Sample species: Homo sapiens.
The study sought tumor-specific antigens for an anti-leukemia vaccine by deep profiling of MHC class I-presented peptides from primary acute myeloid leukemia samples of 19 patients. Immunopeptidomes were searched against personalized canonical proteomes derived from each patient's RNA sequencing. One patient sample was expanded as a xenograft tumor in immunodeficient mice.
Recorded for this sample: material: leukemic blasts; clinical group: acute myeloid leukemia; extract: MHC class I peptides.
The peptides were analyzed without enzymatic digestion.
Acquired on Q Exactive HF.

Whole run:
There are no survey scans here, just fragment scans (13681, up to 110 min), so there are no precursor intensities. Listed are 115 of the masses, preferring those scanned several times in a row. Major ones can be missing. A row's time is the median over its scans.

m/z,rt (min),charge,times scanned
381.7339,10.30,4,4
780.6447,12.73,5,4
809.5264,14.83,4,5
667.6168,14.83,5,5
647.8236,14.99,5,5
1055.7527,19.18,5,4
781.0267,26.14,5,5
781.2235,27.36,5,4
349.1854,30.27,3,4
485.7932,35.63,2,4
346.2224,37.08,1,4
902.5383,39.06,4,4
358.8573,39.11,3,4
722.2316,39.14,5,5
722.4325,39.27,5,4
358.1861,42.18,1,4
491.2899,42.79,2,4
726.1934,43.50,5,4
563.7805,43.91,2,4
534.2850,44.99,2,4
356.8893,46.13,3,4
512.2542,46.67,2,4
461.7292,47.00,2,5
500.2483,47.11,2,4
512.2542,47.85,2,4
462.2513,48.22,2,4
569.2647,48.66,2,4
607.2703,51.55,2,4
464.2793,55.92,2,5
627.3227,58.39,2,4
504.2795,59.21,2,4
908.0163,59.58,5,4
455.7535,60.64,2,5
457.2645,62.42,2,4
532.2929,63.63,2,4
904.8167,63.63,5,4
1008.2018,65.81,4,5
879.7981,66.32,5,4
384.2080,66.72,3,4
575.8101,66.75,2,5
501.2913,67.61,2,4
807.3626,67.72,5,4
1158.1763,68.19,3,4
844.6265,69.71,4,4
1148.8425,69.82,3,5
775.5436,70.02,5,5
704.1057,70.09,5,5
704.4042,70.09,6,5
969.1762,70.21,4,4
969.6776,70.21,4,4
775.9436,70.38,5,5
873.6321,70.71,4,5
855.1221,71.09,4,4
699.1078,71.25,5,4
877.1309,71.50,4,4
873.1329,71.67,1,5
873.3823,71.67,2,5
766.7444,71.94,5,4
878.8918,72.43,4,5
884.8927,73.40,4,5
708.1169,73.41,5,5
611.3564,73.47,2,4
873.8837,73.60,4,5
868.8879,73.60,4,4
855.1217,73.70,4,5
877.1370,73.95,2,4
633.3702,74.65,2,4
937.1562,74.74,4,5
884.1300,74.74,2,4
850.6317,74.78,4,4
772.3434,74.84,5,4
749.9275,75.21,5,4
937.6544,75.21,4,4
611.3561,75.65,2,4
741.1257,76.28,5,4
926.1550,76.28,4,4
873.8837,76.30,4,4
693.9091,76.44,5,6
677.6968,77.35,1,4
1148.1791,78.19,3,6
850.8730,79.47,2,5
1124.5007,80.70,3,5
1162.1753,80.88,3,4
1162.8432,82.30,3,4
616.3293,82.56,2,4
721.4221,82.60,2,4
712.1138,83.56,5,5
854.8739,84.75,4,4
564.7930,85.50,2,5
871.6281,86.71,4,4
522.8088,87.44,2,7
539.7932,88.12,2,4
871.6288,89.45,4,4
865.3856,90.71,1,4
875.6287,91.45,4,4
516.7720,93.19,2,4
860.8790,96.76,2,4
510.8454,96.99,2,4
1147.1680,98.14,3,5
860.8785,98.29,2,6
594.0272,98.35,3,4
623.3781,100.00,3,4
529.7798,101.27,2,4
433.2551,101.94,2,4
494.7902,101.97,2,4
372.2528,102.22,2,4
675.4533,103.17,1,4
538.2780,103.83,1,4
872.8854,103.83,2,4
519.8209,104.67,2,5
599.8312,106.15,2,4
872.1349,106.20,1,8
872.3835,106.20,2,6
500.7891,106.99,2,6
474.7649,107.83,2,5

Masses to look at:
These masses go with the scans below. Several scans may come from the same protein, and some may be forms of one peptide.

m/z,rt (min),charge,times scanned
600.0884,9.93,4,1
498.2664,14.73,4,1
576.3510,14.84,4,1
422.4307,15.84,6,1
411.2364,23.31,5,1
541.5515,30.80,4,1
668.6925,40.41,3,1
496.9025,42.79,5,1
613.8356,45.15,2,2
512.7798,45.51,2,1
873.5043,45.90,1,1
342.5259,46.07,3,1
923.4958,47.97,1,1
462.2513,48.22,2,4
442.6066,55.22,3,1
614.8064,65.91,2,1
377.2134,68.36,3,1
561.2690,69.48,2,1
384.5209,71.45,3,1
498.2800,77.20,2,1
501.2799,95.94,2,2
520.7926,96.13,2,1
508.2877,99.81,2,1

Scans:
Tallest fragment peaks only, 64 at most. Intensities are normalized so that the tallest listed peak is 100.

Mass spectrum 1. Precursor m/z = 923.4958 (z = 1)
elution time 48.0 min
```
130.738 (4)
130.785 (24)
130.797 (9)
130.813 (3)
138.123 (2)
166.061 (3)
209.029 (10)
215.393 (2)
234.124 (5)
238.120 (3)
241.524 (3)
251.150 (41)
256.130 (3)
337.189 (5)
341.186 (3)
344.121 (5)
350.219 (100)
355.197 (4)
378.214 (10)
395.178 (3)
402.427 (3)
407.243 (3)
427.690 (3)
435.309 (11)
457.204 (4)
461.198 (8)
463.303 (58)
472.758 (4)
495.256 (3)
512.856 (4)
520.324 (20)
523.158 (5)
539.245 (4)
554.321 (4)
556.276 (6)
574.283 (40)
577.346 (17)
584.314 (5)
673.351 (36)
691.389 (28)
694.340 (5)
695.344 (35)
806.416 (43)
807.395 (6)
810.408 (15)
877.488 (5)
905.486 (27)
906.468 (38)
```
Ion assignments:
y5	461.20
y6 +I	574.28
y7 +V	673.35
y8 +H	810.41
b2 +IH	251.15
b3 +V	350.22
b4 +I	463.30
b5 +G	520.32
b6 +G	577.35
b7 +N	691.39
b8 +D	806.42
y6-H2O	556.28
a4	435.31
precursor-H2O	905.49
precursor-NH3	906.47
internal GGND	344.12
internal HVIG	407.24
Proposed peptide: IHVIGGNDV [99%]

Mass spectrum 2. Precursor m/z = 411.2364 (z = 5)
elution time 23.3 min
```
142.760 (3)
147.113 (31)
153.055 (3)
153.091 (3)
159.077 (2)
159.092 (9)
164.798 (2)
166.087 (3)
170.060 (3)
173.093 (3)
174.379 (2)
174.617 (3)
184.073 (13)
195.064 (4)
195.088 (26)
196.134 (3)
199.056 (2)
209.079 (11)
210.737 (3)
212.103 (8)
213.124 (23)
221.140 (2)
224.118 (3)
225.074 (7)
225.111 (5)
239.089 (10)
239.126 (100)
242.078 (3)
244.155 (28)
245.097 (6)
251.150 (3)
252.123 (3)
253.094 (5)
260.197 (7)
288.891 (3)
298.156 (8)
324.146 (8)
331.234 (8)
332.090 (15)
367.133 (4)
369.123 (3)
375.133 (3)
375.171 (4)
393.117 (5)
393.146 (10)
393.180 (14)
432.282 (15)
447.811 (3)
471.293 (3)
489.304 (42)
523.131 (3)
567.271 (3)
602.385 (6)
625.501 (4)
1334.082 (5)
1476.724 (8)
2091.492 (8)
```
Ion assignments:
y1 +K	147.11
y2 +L	260.20
y3 +A	331.23
y4 +T	432.28
y5 +G	489.30
y6 +L	602.39
b4	567.27
y5-H2O	471.29
b2-NH3	298.16
imm. W	159.09
Proposed peptide: KWHDKQYKKAHLGTALK [90%]

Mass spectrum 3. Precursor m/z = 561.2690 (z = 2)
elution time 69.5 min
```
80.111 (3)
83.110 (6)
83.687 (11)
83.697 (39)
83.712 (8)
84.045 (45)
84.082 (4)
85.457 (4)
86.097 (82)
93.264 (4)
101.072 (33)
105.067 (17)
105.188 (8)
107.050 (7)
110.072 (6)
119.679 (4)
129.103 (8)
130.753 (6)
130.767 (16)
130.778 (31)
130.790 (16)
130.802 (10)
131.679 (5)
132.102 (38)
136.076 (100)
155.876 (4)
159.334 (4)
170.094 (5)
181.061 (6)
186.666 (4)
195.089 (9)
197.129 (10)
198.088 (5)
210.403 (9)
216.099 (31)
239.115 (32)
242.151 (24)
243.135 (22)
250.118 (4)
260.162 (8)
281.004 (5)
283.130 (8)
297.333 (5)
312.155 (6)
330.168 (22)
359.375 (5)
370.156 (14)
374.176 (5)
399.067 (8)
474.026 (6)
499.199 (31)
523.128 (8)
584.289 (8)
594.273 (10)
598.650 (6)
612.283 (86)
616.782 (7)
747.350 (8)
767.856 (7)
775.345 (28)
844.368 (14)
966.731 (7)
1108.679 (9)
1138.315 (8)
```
Ion assignments:
y1 +L	132.10
y2 +Q	260.16
b2 +TH	239.12
b3 +M	370.16
b4 +E	499.20
b5 +L	612.28
b6 +Y	775.35
y2-H2O	242.15
y2-NH3	243.14
y3-NH3	330.17
b5-H2O	594.27
b7-H2O	844.37
a5	584.29
a6	747.35
internal SQ-H2O	198.09
internal SQ	216.10
internal MEL	374.18
imm. E-H2O	84.05
imm. L/I	86.10
imm. Q	101.07
imm. H	110.07
imm. Y	136.08
Proposed peptide: THMELYSQL [99%]

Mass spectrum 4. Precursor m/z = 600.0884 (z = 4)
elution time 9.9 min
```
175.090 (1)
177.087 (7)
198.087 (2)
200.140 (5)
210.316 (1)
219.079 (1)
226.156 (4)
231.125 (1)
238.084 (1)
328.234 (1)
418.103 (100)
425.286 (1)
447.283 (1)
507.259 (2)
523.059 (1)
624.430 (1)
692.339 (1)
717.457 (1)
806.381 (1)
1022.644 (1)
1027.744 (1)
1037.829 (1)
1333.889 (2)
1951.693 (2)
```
Ion assignments:
y2 +SA	177.09
y5 +KAM	507.26
y7 +NA	692.34
y8 +N	806.38
b2 +AK	200.14
b3 +K	328.23
b4-H2O	447.28
Proposed peptide: AKKHNKKGLKKMQANNAKAMSA [90%]

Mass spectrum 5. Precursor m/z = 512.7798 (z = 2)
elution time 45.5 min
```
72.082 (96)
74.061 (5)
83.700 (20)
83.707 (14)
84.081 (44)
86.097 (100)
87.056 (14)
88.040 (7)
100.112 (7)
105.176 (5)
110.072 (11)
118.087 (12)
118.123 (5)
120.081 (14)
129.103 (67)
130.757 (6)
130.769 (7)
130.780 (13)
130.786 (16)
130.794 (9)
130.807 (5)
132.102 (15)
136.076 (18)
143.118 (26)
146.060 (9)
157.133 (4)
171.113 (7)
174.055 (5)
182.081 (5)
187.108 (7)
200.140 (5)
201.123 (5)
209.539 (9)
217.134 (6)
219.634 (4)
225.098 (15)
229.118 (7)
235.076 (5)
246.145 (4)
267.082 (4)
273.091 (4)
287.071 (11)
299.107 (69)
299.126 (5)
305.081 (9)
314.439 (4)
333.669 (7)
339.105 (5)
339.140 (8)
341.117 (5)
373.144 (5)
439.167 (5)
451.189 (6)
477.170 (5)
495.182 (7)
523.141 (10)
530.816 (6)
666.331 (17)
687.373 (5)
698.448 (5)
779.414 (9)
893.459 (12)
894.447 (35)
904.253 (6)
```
Ion assignments:
y1 +I	132.10
y2 +N	246.15
y6	687.37
b2 +SH	225.10
b6	666.33
b6++	333.67
b7 +I	779.41
b8 +N	893.46
y2-NH3	229.12
imm. L/I	86.10
imm. N	87.06
imm. D	88.04
imm. H	110.07
Proposed peptide: SHIRGDINI [98%]

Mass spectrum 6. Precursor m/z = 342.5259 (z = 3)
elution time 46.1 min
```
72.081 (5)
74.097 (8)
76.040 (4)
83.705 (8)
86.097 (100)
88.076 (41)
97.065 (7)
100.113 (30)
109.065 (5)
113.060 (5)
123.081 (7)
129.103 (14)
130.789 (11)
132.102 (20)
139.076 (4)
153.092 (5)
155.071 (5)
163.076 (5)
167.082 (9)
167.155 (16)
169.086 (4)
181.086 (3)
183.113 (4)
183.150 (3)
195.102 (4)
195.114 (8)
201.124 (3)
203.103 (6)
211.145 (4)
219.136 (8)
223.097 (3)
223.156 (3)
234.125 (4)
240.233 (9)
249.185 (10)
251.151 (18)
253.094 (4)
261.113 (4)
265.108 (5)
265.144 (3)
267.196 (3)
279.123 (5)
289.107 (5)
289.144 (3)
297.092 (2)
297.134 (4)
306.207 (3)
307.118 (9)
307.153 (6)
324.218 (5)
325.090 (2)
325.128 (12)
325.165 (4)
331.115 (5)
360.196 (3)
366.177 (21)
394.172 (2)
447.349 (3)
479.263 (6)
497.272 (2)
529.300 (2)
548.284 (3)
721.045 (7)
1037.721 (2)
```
Ion assignments:
y1 +L	132.10
b2 +LH	251.15
b3 +D	366.18
b4 +L	479.26
y5-H2O	529.30
b5-H2O	548.28
a2	223.16
imm. L/I	86.10
Proposed peptide: LHDLSKAEL [98%]

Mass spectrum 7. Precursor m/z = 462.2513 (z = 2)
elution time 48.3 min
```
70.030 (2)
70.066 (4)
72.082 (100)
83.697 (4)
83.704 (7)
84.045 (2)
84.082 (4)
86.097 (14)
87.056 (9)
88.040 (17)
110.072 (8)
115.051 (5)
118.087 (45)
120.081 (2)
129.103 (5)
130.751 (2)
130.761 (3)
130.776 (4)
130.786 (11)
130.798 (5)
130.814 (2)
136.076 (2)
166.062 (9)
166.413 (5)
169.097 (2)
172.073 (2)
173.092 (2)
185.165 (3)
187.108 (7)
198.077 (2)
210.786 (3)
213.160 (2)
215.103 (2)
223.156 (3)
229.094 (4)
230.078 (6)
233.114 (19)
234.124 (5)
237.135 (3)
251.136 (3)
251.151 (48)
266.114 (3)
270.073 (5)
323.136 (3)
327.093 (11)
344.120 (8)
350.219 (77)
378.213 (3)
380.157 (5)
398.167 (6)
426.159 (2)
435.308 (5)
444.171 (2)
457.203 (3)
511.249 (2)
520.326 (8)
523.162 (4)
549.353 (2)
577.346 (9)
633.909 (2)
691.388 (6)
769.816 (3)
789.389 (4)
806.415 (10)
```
Same neutral mass as scan 1, at another charge and at about the same time. The peaks in common include scan 1's b2, b3, b5, b6, b7 and b8.
Ion assignments:
y1 +V	118.09
y2 +D	233.11
b2 +IH	251.15
b3 +V	350.22
b5 +IG	520.33
b6 +G	577.35
b7 +N	691.39
b8 +D	806.42
y2-H2O	215.10
y5-NH3	444.17
b8-NH3	789.39
a2	223.16
a6	549.35
internal GG	115.05
internal GN	172.07
internal VI-CO	185.17
internal VI	213.16
internal GGN	229.09
internal ND	230.08
internal HV	237.14
internal GGND	344.12
imm. V	72.08
imm. L/I	86.10
imm. N	87.06
imm. D	88.04
imm. H	110.07
Proposed peptide: IHVIGGNDV [99%]

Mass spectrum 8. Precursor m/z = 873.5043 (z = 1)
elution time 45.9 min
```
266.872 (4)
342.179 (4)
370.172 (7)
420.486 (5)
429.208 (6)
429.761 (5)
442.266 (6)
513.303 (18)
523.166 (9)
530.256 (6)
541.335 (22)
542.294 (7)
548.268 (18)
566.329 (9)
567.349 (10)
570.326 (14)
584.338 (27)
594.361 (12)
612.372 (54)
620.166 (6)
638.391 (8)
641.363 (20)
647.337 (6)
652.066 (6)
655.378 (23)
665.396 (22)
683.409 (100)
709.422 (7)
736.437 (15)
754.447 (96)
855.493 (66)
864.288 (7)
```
Ion assignments:
y7	548.27
y8 +V	647.34
b6	541.34
b7 +A	612.37
b8 +A	683.41
b9 +A	754.45
y7-H2O	530.26
b7-H2O	594.36
b8-H2O	665.40
b9-H2O	736.44
precursor-H2O	855.49
Proposed peptide: LLVSGAAAAT [95%]

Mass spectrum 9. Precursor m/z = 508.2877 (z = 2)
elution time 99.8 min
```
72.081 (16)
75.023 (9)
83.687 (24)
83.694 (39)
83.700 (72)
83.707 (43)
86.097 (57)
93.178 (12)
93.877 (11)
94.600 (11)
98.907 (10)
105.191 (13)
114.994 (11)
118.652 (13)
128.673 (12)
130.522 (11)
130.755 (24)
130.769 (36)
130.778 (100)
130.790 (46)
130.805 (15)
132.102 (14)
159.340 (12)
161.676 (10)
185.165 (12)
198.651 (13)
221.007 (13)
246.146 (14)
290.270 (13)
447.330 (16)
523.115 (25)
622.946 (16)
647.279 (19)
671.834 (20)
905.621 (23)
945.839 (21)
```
Ion assignments: none
Proposed peptide: unidentified

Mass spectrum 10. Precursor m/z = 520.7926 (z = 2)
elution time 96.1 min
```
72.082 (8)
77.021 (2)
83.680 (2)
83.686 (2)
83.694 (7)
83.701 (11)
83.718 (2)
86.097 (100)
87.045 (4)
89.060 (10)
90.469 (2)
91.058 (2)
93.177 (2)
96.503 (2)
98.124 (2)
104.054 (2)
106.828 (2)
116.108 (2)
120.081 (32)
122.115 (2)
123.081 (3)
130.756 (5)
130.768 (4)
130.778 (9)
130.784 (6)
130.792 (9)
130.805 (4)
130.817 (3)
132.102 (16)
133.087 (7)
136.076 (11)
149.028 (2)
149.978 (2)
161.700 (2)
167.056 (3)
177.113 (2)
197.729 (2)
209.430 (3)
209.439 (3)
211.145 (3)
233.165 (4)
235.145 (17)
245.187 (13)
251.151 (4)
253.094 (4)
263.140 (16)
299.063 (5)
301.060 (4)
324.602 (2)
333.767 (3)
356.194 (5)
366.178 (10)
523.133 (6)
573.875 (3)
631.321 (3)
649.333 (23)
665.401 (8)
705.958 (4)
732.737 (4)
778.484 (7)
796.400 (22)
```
Ion assignments:
y1 +L	132.10
y2 +L	245.19
b2 +IH	251.15
b3 +D	366.18
b6 +PSV	649.33
b7 +F	796.40
b6-H2O	631.32
internal HD	253.09
imm. V	72.08
imm. L/I	86.10
imm. F	120.08
Proposed peptide: IHDPSVFLL [98%]

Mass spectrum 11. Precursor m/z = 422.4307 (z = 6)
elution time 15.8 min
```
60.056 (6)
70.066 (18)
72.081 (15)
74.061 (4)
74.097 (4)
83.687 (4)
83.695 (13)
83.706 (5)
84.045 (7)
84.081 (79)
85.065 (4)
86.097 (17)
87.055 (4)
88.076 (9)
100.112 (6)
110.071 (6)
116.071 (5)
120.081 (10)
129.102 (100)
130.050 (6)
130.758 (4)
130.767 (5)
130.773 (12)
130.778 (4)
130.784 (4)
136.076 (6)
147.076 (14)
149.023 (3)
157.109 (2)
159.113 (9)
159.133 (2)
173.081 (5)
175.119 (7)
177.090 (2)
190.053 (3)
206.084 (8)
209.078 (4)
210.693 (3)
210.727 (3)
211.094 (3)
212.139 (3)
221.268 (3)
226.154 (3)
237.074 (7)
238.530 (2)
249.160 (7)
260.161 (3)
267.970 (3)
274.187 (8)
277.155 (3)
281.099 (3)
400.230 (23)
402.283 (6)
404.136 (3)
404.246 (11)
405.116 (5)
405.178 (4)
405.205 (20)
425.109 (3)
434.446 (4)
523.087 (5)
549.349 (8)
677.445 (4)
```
Ion assignments:
y1 +R	175.12
y2 +V	274.19
y3 +K	402.28
y4 +F	549.35
y5 +K	677.45
b3 +RKD	400.23
y1-H2O	157.11
imm. V	72.08
imm. K-NH3	84.08
imm. L/I	86.10
imm. N	87.06
imm. F	120.08
Proposed peptide: RKDAKSVKIKKNKDNVKFKVR [90%]

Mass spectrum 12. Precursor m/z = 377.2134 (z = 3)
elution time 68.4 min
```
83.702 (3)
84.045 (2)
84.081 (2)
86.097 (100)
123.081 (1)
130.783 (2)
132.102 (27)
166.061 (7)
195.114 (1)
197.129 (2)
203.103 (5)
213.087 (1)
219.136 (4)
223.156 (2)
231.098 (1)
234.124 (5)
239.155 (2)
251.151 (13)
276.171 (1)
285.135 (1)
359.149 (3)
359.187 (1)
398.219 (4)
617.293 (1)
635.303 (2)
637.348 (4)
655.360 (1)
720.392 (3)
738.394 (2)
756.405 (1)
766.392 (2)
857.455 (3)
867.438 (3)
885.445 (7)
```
Ion assignments:
y1 +L	132.10
b2 +IH	251.15
b3 +F	398.22
b5 +KE	655.36
b6 +T	756.41
b7 +E	885.45
b5-H2O	637.35
b6-H2O	738.39
b7-H2O	867.44
a2	223.16
a7	857.46
internal ET-CO	203.10
internal ET-H2O	213.09
internal ET	231.10
internal FK	276.17
internal HF	285.14
imm. E-H2O	84.05
imm. K-NH3	84.08
imm. L/I	86.10
Proposed peptide: IHFKETEIL [99%]

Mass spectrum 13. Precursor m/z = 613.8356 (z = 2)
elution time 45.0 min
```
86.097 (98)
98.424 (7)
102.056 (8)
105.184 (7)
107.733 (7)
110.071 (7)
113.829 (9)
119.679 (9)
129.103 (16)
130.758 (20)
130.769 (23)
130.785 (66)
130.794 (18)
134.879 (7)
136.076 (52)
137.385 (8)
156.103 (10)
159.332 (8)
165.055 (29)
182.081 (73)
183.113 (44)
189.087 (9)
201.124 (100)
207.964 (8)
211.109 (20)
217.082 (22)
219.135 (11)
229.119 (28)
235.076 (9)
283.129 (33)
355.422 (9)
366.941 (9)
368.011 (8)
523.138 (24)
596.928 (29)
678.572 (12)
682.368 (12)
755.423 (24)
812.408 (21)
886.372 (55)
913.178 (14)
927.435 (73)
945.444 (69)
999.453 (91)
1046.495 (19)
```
Ion assignments: none
Proposed peptide: not identified

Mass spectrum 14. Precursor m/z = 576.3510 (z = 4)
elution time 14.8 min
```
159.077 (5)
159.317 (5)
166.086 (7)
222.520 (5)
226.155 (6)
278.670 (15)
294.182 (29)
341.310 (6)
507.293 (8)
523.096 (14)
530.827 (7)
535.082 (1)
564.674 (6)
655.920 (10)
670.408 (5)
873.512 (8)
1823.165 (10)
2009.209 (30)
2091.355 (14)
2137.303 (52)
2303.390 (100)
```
Ion assignments:
y1 +F	166.09
y2 +K	294.18
y4 +NV	507.29
b4++	278.67
b11++	655.92
b17	2009.21
b17+++	670.41
b18 +K	2137.30
Proposed peptide: RRKDAKSVKIKKNKDNVKF [90%]

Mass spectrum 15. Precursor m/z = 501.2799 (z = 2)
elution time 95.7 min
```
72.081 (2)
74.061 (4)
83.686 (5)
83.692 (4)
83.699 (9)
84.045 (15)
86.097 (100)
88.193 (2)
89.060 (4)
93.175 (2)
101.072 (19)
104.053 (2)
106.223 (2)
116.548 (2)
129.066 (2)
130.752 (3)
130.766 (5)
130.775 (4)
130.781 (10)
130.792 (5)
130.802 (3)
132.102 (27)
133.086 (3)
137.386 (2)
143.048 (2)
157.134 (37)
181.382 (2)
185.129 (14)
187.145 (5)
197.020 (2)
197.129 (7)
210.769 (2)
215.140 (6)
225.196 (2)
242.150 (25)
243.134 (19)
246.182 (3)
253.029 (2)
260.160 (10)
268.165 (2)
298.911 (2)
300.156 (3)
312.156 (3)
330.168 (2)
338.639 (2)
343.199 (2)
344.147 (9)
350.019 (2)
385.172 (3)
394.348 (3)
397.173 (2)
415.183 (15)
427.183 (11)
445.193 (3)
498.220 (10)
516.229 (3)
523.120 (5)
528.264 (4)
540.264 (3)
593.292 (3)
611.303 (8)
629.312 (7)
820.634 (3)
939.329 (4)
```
Ion assignments:
y1 +L	132.10
y2 +Q	260.16
b2 +AL	185.13
b3 +D	300.16
b4 +D	415.18
b5 +I	528.26
b6 +T	629.31
y2-H2O	242.15
y2-NH3	243.13
b4-H2O	397.17
b6-H2O	611.30
a2	157.13
internal IT-CO	187.15
internal IT-H2O	197.13
internal IT	215.14
internal DIT-H2O	312.16
internal DIT	330.17
internal TIQ	343.20
internal LDD	344.15
internal DDIT	445.19
imm. T	74.06
imm. Q-NH3	84.05
imm. L/I	86.10
imm. Q	101.07
Proposed peptide: ALDDITIQL [99%]

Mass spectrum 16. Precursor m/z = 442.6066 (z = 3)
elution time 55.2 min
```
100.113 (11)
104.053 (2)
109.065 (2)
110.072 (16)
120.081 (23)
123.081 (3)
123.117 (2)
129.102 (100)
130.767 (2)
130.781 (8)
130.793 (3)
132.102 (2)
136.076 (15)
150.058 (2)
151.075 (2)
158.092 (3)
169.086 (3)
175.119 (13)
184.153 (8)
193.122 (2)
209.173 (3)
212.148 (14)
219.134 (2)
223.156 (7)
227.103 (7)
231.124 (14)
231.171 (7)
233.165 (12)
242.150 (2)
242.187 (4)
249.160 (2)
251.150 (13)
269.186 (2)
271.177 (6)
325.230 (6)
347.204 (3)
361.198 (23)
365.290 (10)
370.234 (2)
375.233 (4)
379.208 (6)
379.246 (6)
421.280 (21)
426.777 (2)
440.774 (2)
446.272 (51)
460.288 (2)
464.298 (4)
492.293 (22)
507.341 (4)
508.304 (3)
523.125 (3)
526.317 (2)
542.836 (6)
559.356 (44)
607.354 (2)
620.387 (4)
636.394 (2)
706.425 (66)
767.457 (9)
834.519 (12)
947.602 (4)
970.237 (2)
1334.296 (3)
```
Ion assignments:
y2 +TV	219.13
y3 +R	375.23
y4 +A	446.27
y5 +I	559.36
y6 +F	706.43
y7 +K	834.52
y8 +L	947.60
y9++ +H	542.84
b2 +[+42.0106]-AK	242.15
b3 +H	379.21
b4 +L	492.29
b5 +K	620.39
b6 +F	767.46
b7++ +I	440.77
y5-H2O++	271.18
b3-H2O	361.20
a4	464.30
internal HL-CO	223.16
internal LK	242.19
internal HL	251.15
internal KHL	379.25
internal KHLK	507.34
internal HLKF	526.32
imm. H	110.07
imm. F	120.08
Proposed peptide: [+42.0106]-AKHLKFIARTV [98%]

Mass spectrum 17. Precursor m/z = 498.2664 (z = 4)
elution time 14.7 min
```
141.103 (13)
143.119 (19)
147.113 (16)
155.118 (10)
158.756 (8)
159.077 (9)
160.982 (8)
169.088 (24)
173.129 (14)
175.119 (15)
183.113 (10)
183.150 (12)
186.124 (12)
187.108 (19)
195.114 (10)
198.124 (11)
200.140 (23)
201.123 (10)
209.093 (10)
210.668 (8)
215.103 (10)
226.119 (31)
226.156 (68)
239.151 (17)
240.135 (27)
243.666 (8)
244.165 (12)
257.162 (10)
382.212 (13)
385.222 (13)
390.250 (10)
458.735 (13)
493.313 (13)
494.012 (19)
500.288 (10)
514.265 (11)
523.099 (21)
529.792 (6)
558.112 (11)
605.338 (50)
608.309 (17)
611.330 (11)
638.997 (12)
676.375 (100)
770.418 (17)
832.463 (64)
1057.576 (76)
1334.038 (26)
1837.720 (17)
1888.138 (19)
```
Ion assignments:
y1 +K	147.11
y3 +RS	390.25
y5 +SQ	605.34
y6 +A	676.38
y8 +GV	832.46
y10 +PQ	1057.58
b2 +KQ	257.16
b3 +Q	385.22
b4 +E	514.27
b6 +QK	770.42
b10++	608.31
y4-H2O	500.29
b2-H2O	239.15
b2-NH3	240.14
b7-NH3++	458.74
precursor-NH3++++	494.01
internal AS	159.08
internal PQ-CO	198.12
internal PQ	226.12
internal PQGV	382.21
Proposed peptide: KQQEQKYPQGVASQRSK [99%]

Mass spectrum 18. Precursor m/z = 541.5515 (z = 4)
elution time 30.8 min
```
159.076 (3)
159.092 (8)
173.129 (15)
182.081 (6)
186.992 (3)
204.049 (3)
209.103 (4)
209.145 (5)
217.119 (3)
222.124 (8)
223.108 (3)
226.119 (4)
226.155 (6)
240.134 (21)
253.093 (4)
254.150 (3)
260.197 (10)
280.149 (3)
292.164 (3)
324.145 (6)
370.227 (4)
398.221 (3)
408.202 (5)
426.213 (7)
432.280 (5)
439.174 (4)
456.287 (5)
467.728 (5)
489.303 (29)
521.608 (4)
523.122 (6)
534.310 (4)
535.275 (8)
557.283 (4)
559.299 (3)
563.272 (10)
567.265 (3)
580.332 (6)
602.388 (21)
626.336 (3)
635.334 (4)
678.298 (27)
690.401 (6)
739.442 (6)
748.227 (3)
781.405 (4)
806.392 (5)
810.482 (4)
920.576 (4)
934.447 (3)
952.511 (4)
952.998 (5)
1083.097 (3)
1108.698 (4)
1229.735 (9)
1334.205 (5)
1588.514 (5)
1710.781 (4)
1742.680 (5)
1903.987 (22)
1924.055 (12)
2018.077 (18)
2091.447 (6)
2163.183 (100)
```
Compared with scan 2, the neutral mass is about 111.03 Da heavier. Recurring here: that scan's y2, y4, y5 and y6. Moved by the same mass: scan 2's b4 to 678.30 (b5 here).
Ion assignments:
y2 +LK	260.20
y4 +TA	432.28
y5 +G	489.30
y6 +L	602.39
y7 +H	739.44
y7++	370.23
y8 +A	810.48
y11 +YKK	1229.74
y14+++ +DKQ	534.31
y16 +WH	1924.06
b2 +[-17.0265]-QK	240.13
b3 +W	426.21
b4 +H	563.27
b5 +D	678.30
b6 +K	806.39
b7 +Q	934.45
b7++	467.73
b12++	781.41
b16	1903.99
b16+++	635.33
y9-H2O	920.58
b2-H2O	222.12
b2-NH3	223.11
b3-H2O	408.20
a3	398.22
a4	535.28
precursor	2163.18
internal GT	159.08
internal AH	209.10
internal HD	253.09
internal YK	292.16
internal WH	324.15
internal WHD	439.17
internal KWHD	567.27
imm. W	159.09
Proposed peptide: [-17.0265]-QKWHDKQYKKAHLGTALK [99%]

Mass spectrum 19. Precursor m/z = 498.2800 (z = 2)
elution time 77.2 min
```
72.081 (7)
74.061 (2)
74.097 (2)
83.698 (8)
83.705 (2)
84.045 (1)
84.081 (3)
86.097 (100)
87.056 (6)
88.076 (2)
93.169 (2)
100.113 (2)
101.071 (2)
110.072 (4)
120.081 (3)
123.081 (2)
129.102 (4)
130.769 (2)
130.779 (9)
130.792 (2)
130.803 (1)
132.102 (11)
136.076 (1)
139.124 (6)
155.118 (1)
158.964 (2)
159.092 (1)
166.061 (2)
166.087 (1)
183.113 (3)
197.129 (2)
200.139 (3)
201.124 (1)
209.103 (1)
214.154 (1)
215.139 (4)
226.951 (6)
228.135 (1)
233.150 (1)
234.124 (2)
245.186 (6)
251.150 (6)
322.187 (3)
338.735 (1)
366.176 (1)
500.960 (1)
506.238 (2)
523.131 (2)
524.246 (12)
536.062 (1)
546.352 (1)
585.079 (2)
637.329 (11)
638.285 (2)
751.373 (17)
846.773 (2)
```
Ion assignments:
y1 +L	132.10
y2 +L	245.19
b2 +IH	251.15
b3 +A	322.19
b5 +SD	524.25
b6 +L	637.33
b7 +N	751.37
b5-H2O	506.24
internal LN-CO	200.14
internal HA	209.10
internal LN	228.14
imm. L/I	86.10
imm. N	87.06
imm. H	110.07
Proposed peptide: IHASDLNLL [99%]

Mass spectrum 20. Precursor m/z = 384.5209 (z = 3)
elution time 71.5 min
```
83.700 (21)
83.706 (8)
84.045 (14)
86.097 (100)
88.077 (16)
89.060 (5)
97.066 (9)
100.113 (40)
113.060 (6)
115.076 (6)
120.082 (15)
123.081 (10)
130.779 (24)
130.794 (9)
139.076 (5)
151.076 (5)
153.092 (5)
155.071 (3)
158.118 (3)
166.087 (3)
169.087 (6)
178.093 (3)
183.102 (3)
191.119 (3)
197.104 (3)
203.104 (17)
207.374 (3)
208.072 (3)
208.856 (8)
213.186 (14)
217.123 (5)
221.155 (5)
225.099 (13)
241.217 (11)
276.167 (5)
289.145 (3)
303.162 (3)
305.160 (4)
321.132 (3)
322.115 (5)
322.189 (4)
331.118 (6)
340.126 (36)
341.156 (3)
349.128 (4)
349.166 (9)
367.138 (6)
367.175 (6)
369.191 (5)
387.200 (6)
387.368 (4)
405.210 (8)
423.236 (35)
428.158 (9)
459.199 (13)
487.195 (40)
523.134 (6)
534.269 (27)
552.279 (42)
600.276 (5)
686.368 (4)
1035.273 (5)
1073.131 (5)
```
Ion assignments:
y1 +F	166.09
y2 +R	322.19
y3 +T	423.24
y4 +E	552.28
b2 +SH	225.10
b3 +D	340.13
b4 +F	487.20
b5 +L	600.28
y2-NH3	305.16
y4-H2O	534.27
b3-H2O	322.12
a2	197.10
a4	459.20
internal ETR-H2O	369.19
internal ETR	387.20
imm. E-H2O	84.05
imm. L/I	86.10
imm. F	120.08
Proposed peptide: SHDFLETRF [99%]

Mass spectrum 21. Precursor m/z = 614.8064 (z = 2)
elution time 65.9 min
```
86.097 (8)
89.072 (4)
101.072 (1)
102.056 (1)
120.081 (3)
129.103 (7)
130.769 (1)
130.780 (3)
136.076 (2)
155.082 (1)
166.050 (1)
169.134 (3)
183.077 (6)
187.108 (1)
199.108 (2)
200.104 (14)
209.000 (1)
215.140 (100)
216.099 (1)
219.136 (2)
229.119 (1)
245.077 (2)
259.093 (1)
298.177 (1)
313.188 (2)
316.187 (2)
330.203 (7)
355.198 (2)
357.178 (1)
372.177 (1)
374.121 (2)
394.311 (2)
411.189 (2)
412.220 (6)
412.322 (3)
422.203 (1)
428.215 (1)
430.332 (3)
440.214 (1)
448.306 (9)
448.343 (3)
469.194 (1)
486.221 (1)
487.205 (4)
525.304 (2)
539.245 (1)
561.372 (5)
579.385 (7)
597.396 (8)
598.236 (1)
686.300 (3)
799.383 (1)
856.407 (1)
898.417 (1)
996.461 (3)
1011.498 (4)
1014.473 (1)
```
Ion assignments:
y2 +PV	215.14
y3 +T	316.19
b2 +AQ	200.10
b3 +L	313.19
b4 +D	428.22
b6 +EE	686.30
b7 +L	799.38
b8 +G	856.41
b10 +GT	1014.47
y3-H2O	298.18
y4-H2O	355.20
y5-H2O	412.22
y6-H2O	525.30
y9-H2O	898.42
y10-H2O	1011.50
b2-NH3	183.08
b4-NH3	411.19
b5-H2O	539.25
b10-H2O	996.46
internal TP	199.11
internal GGT	216.10
internal LD	229.12
internal DE	245.08
internal EE	259.09
internal QLD	357.18
internal EEL	372.18
internal DEE	374.12
internal QLDE	486.22
internal LDEE	487.21
imm. L/I	86.10
imm. Q	101.07
imm. E	102.06
Proposed peptide: AQLDEELGGTPV [99%]

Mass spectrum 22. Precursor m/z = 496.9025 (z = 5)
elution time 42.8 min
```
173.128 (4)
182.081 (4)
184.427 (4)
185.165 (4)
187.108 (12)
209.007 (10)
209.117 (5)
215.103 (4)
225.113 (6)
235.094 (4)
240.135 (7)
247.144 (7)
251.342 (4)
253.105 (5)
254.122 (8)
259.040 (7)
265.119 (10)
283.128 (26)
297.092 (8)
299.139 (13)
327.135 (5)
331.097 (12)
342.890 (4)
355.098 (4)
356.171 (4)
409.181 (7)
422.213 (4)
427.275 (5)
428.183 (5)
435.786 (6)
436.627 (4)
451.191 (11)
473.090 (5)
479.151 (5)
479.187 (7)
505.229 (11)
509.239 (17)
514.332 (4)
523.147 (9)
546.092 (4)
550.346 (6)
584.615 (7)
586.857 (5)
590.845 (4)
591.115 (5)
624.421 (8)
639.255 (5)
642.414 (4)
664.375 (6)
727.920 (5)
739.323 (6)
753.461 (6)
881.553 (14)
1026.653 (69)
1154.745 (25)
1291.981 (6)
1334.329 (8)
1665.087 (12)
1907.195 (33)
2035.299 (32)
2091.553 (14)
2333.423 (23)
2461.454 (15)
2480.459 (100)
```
Ion assignments:
y2 +YT	283.13
y12++	727.92
b9	1026.65
b9+++	342.89
b10 +K	1154.75
b15	1665.09
b17 +IE	1907.20
b18 +K	2035.30
y2-H2O	265.12
y3-H2O	428.18
internal KAAR	427.28
Proposed peptide: GRVRTKTVKKAARVIIEKYYT [90%]

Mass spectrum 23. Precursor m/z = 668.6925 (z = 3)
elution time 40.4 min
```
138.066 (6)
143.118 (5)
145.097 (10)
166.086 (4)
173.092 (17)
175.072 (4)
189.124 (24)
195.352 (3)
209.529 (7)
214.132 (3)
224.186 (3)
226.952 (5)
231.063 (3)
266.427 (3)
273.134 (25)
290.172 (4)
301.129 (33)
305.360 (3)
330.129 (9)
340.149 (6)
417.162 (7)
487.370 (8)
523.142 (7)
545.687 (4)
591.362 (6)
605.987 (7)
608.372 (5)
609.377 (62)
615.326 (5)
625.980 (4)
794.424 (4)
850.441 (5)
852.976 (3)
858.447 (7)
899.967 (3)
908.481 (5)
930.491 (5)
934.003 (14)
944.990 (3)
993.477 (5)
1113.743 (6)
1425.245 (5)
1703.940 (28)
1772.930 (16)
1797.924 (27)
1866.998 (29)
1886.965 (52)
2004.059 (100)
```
Ion assignments:
y2 +AV	189.12
y3 +T	290.17
y15	1703.94
y16 +Y	1867.00
y16++	934.00
b2 +HY	301.13
b15++	908.48
b16 +A	1886.97
b15-H2O	1797.92
b15-NH3++	899.97
a2	273.13
precursor	2004.06
Proposed peptide: HYNKRSTITSREIQTAV [90%]

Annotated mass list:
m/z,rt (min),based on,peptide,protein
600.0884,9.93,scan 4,AKKHNKKGLKKMQANNAKAMSA,RPL29
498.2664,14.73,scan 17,KQQEQKYPQGVASQRSK,IGF2BP2
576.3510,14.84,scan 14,RRKDAKSVKIKKNKDNVKF,RPL38
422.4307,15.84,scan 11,RKDAKSVKIKKNKDNVKFKVR,RPL38
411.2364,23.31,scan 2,KWHDKQYKKAHLGTALK,RPS23
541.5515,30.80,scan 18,[-17.0265]-QKWHDKQYKKAHLGTALK,RPS23
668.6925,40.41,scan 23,HYNKRSTITSREIQTAV,H2BC9 (or a close relative)
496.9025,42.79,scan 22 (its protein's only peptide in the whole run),GRVRTKTVKKAARVIIEKYYT,RPS17 (rests on one peptide)
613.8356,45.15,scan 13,no label,-
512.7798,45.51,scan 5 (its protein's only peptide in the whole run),SHIRGDINI,MCM3 (rests on one peptide)
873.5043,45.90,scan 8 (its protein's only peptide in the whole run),LLVSGAAAAT,TSPO (rests on one peptide)
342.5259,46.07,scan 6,LHDLSKAEL,REST
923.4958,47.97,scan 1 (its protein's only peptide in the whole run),IHVIGGNDV,PARP14 (rests on one peptide)
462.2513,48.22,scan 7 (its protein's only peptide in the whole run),IHVIGGNDV,PARP14 (rests on one peptide)
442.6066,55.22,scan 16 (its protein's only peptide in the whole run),[+42.0106]-AKHLKFIARTV,MRPS21 (rests on one peptide)
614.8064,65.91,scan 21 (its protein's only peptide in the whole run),AQLDEELGGTPV,GSN (rests on one peptide)
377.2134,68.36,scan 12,IHFKETEIL,MACF1
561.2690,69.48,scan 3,THMELYSQL,MACF1
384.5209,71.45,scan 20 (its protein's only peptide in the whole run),SHDFLETRF,FBXO34 (rests on one peptide)
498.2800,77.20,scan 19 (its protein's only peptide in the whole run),IHASDLNLL,DAPK1 (rests on one peptide)
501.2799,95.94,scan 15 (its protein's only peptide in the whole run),ALDDITIQL,MAMDC2 (rests on one peptide)
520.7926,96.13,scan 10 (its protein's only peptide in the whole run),IHDPSVFLL,USP54 (rests on one peptide)
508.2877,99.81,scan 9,no label,-

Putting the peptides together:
- Scans 2 and 18: 2 peptides of Small ribosomal subunit protein uS12 (RPS23, P62266). These scans cover residues 20-37 of its 143 residues.
- Scans 3 and 12: 2 peptides of Microtubule-actin cross-linking factor 1, isoforms 1/2/3/4/5 (MACF1, Q9UPN3). These scans cover residues 357-365 and 6374-6382 of its 7388 residues.
- Scans 11 and 14: 2 peptides of Large ribosomal subunit protein eL38 (RPL38, P63173). These scans cover residues 16-37 of its 70 residues.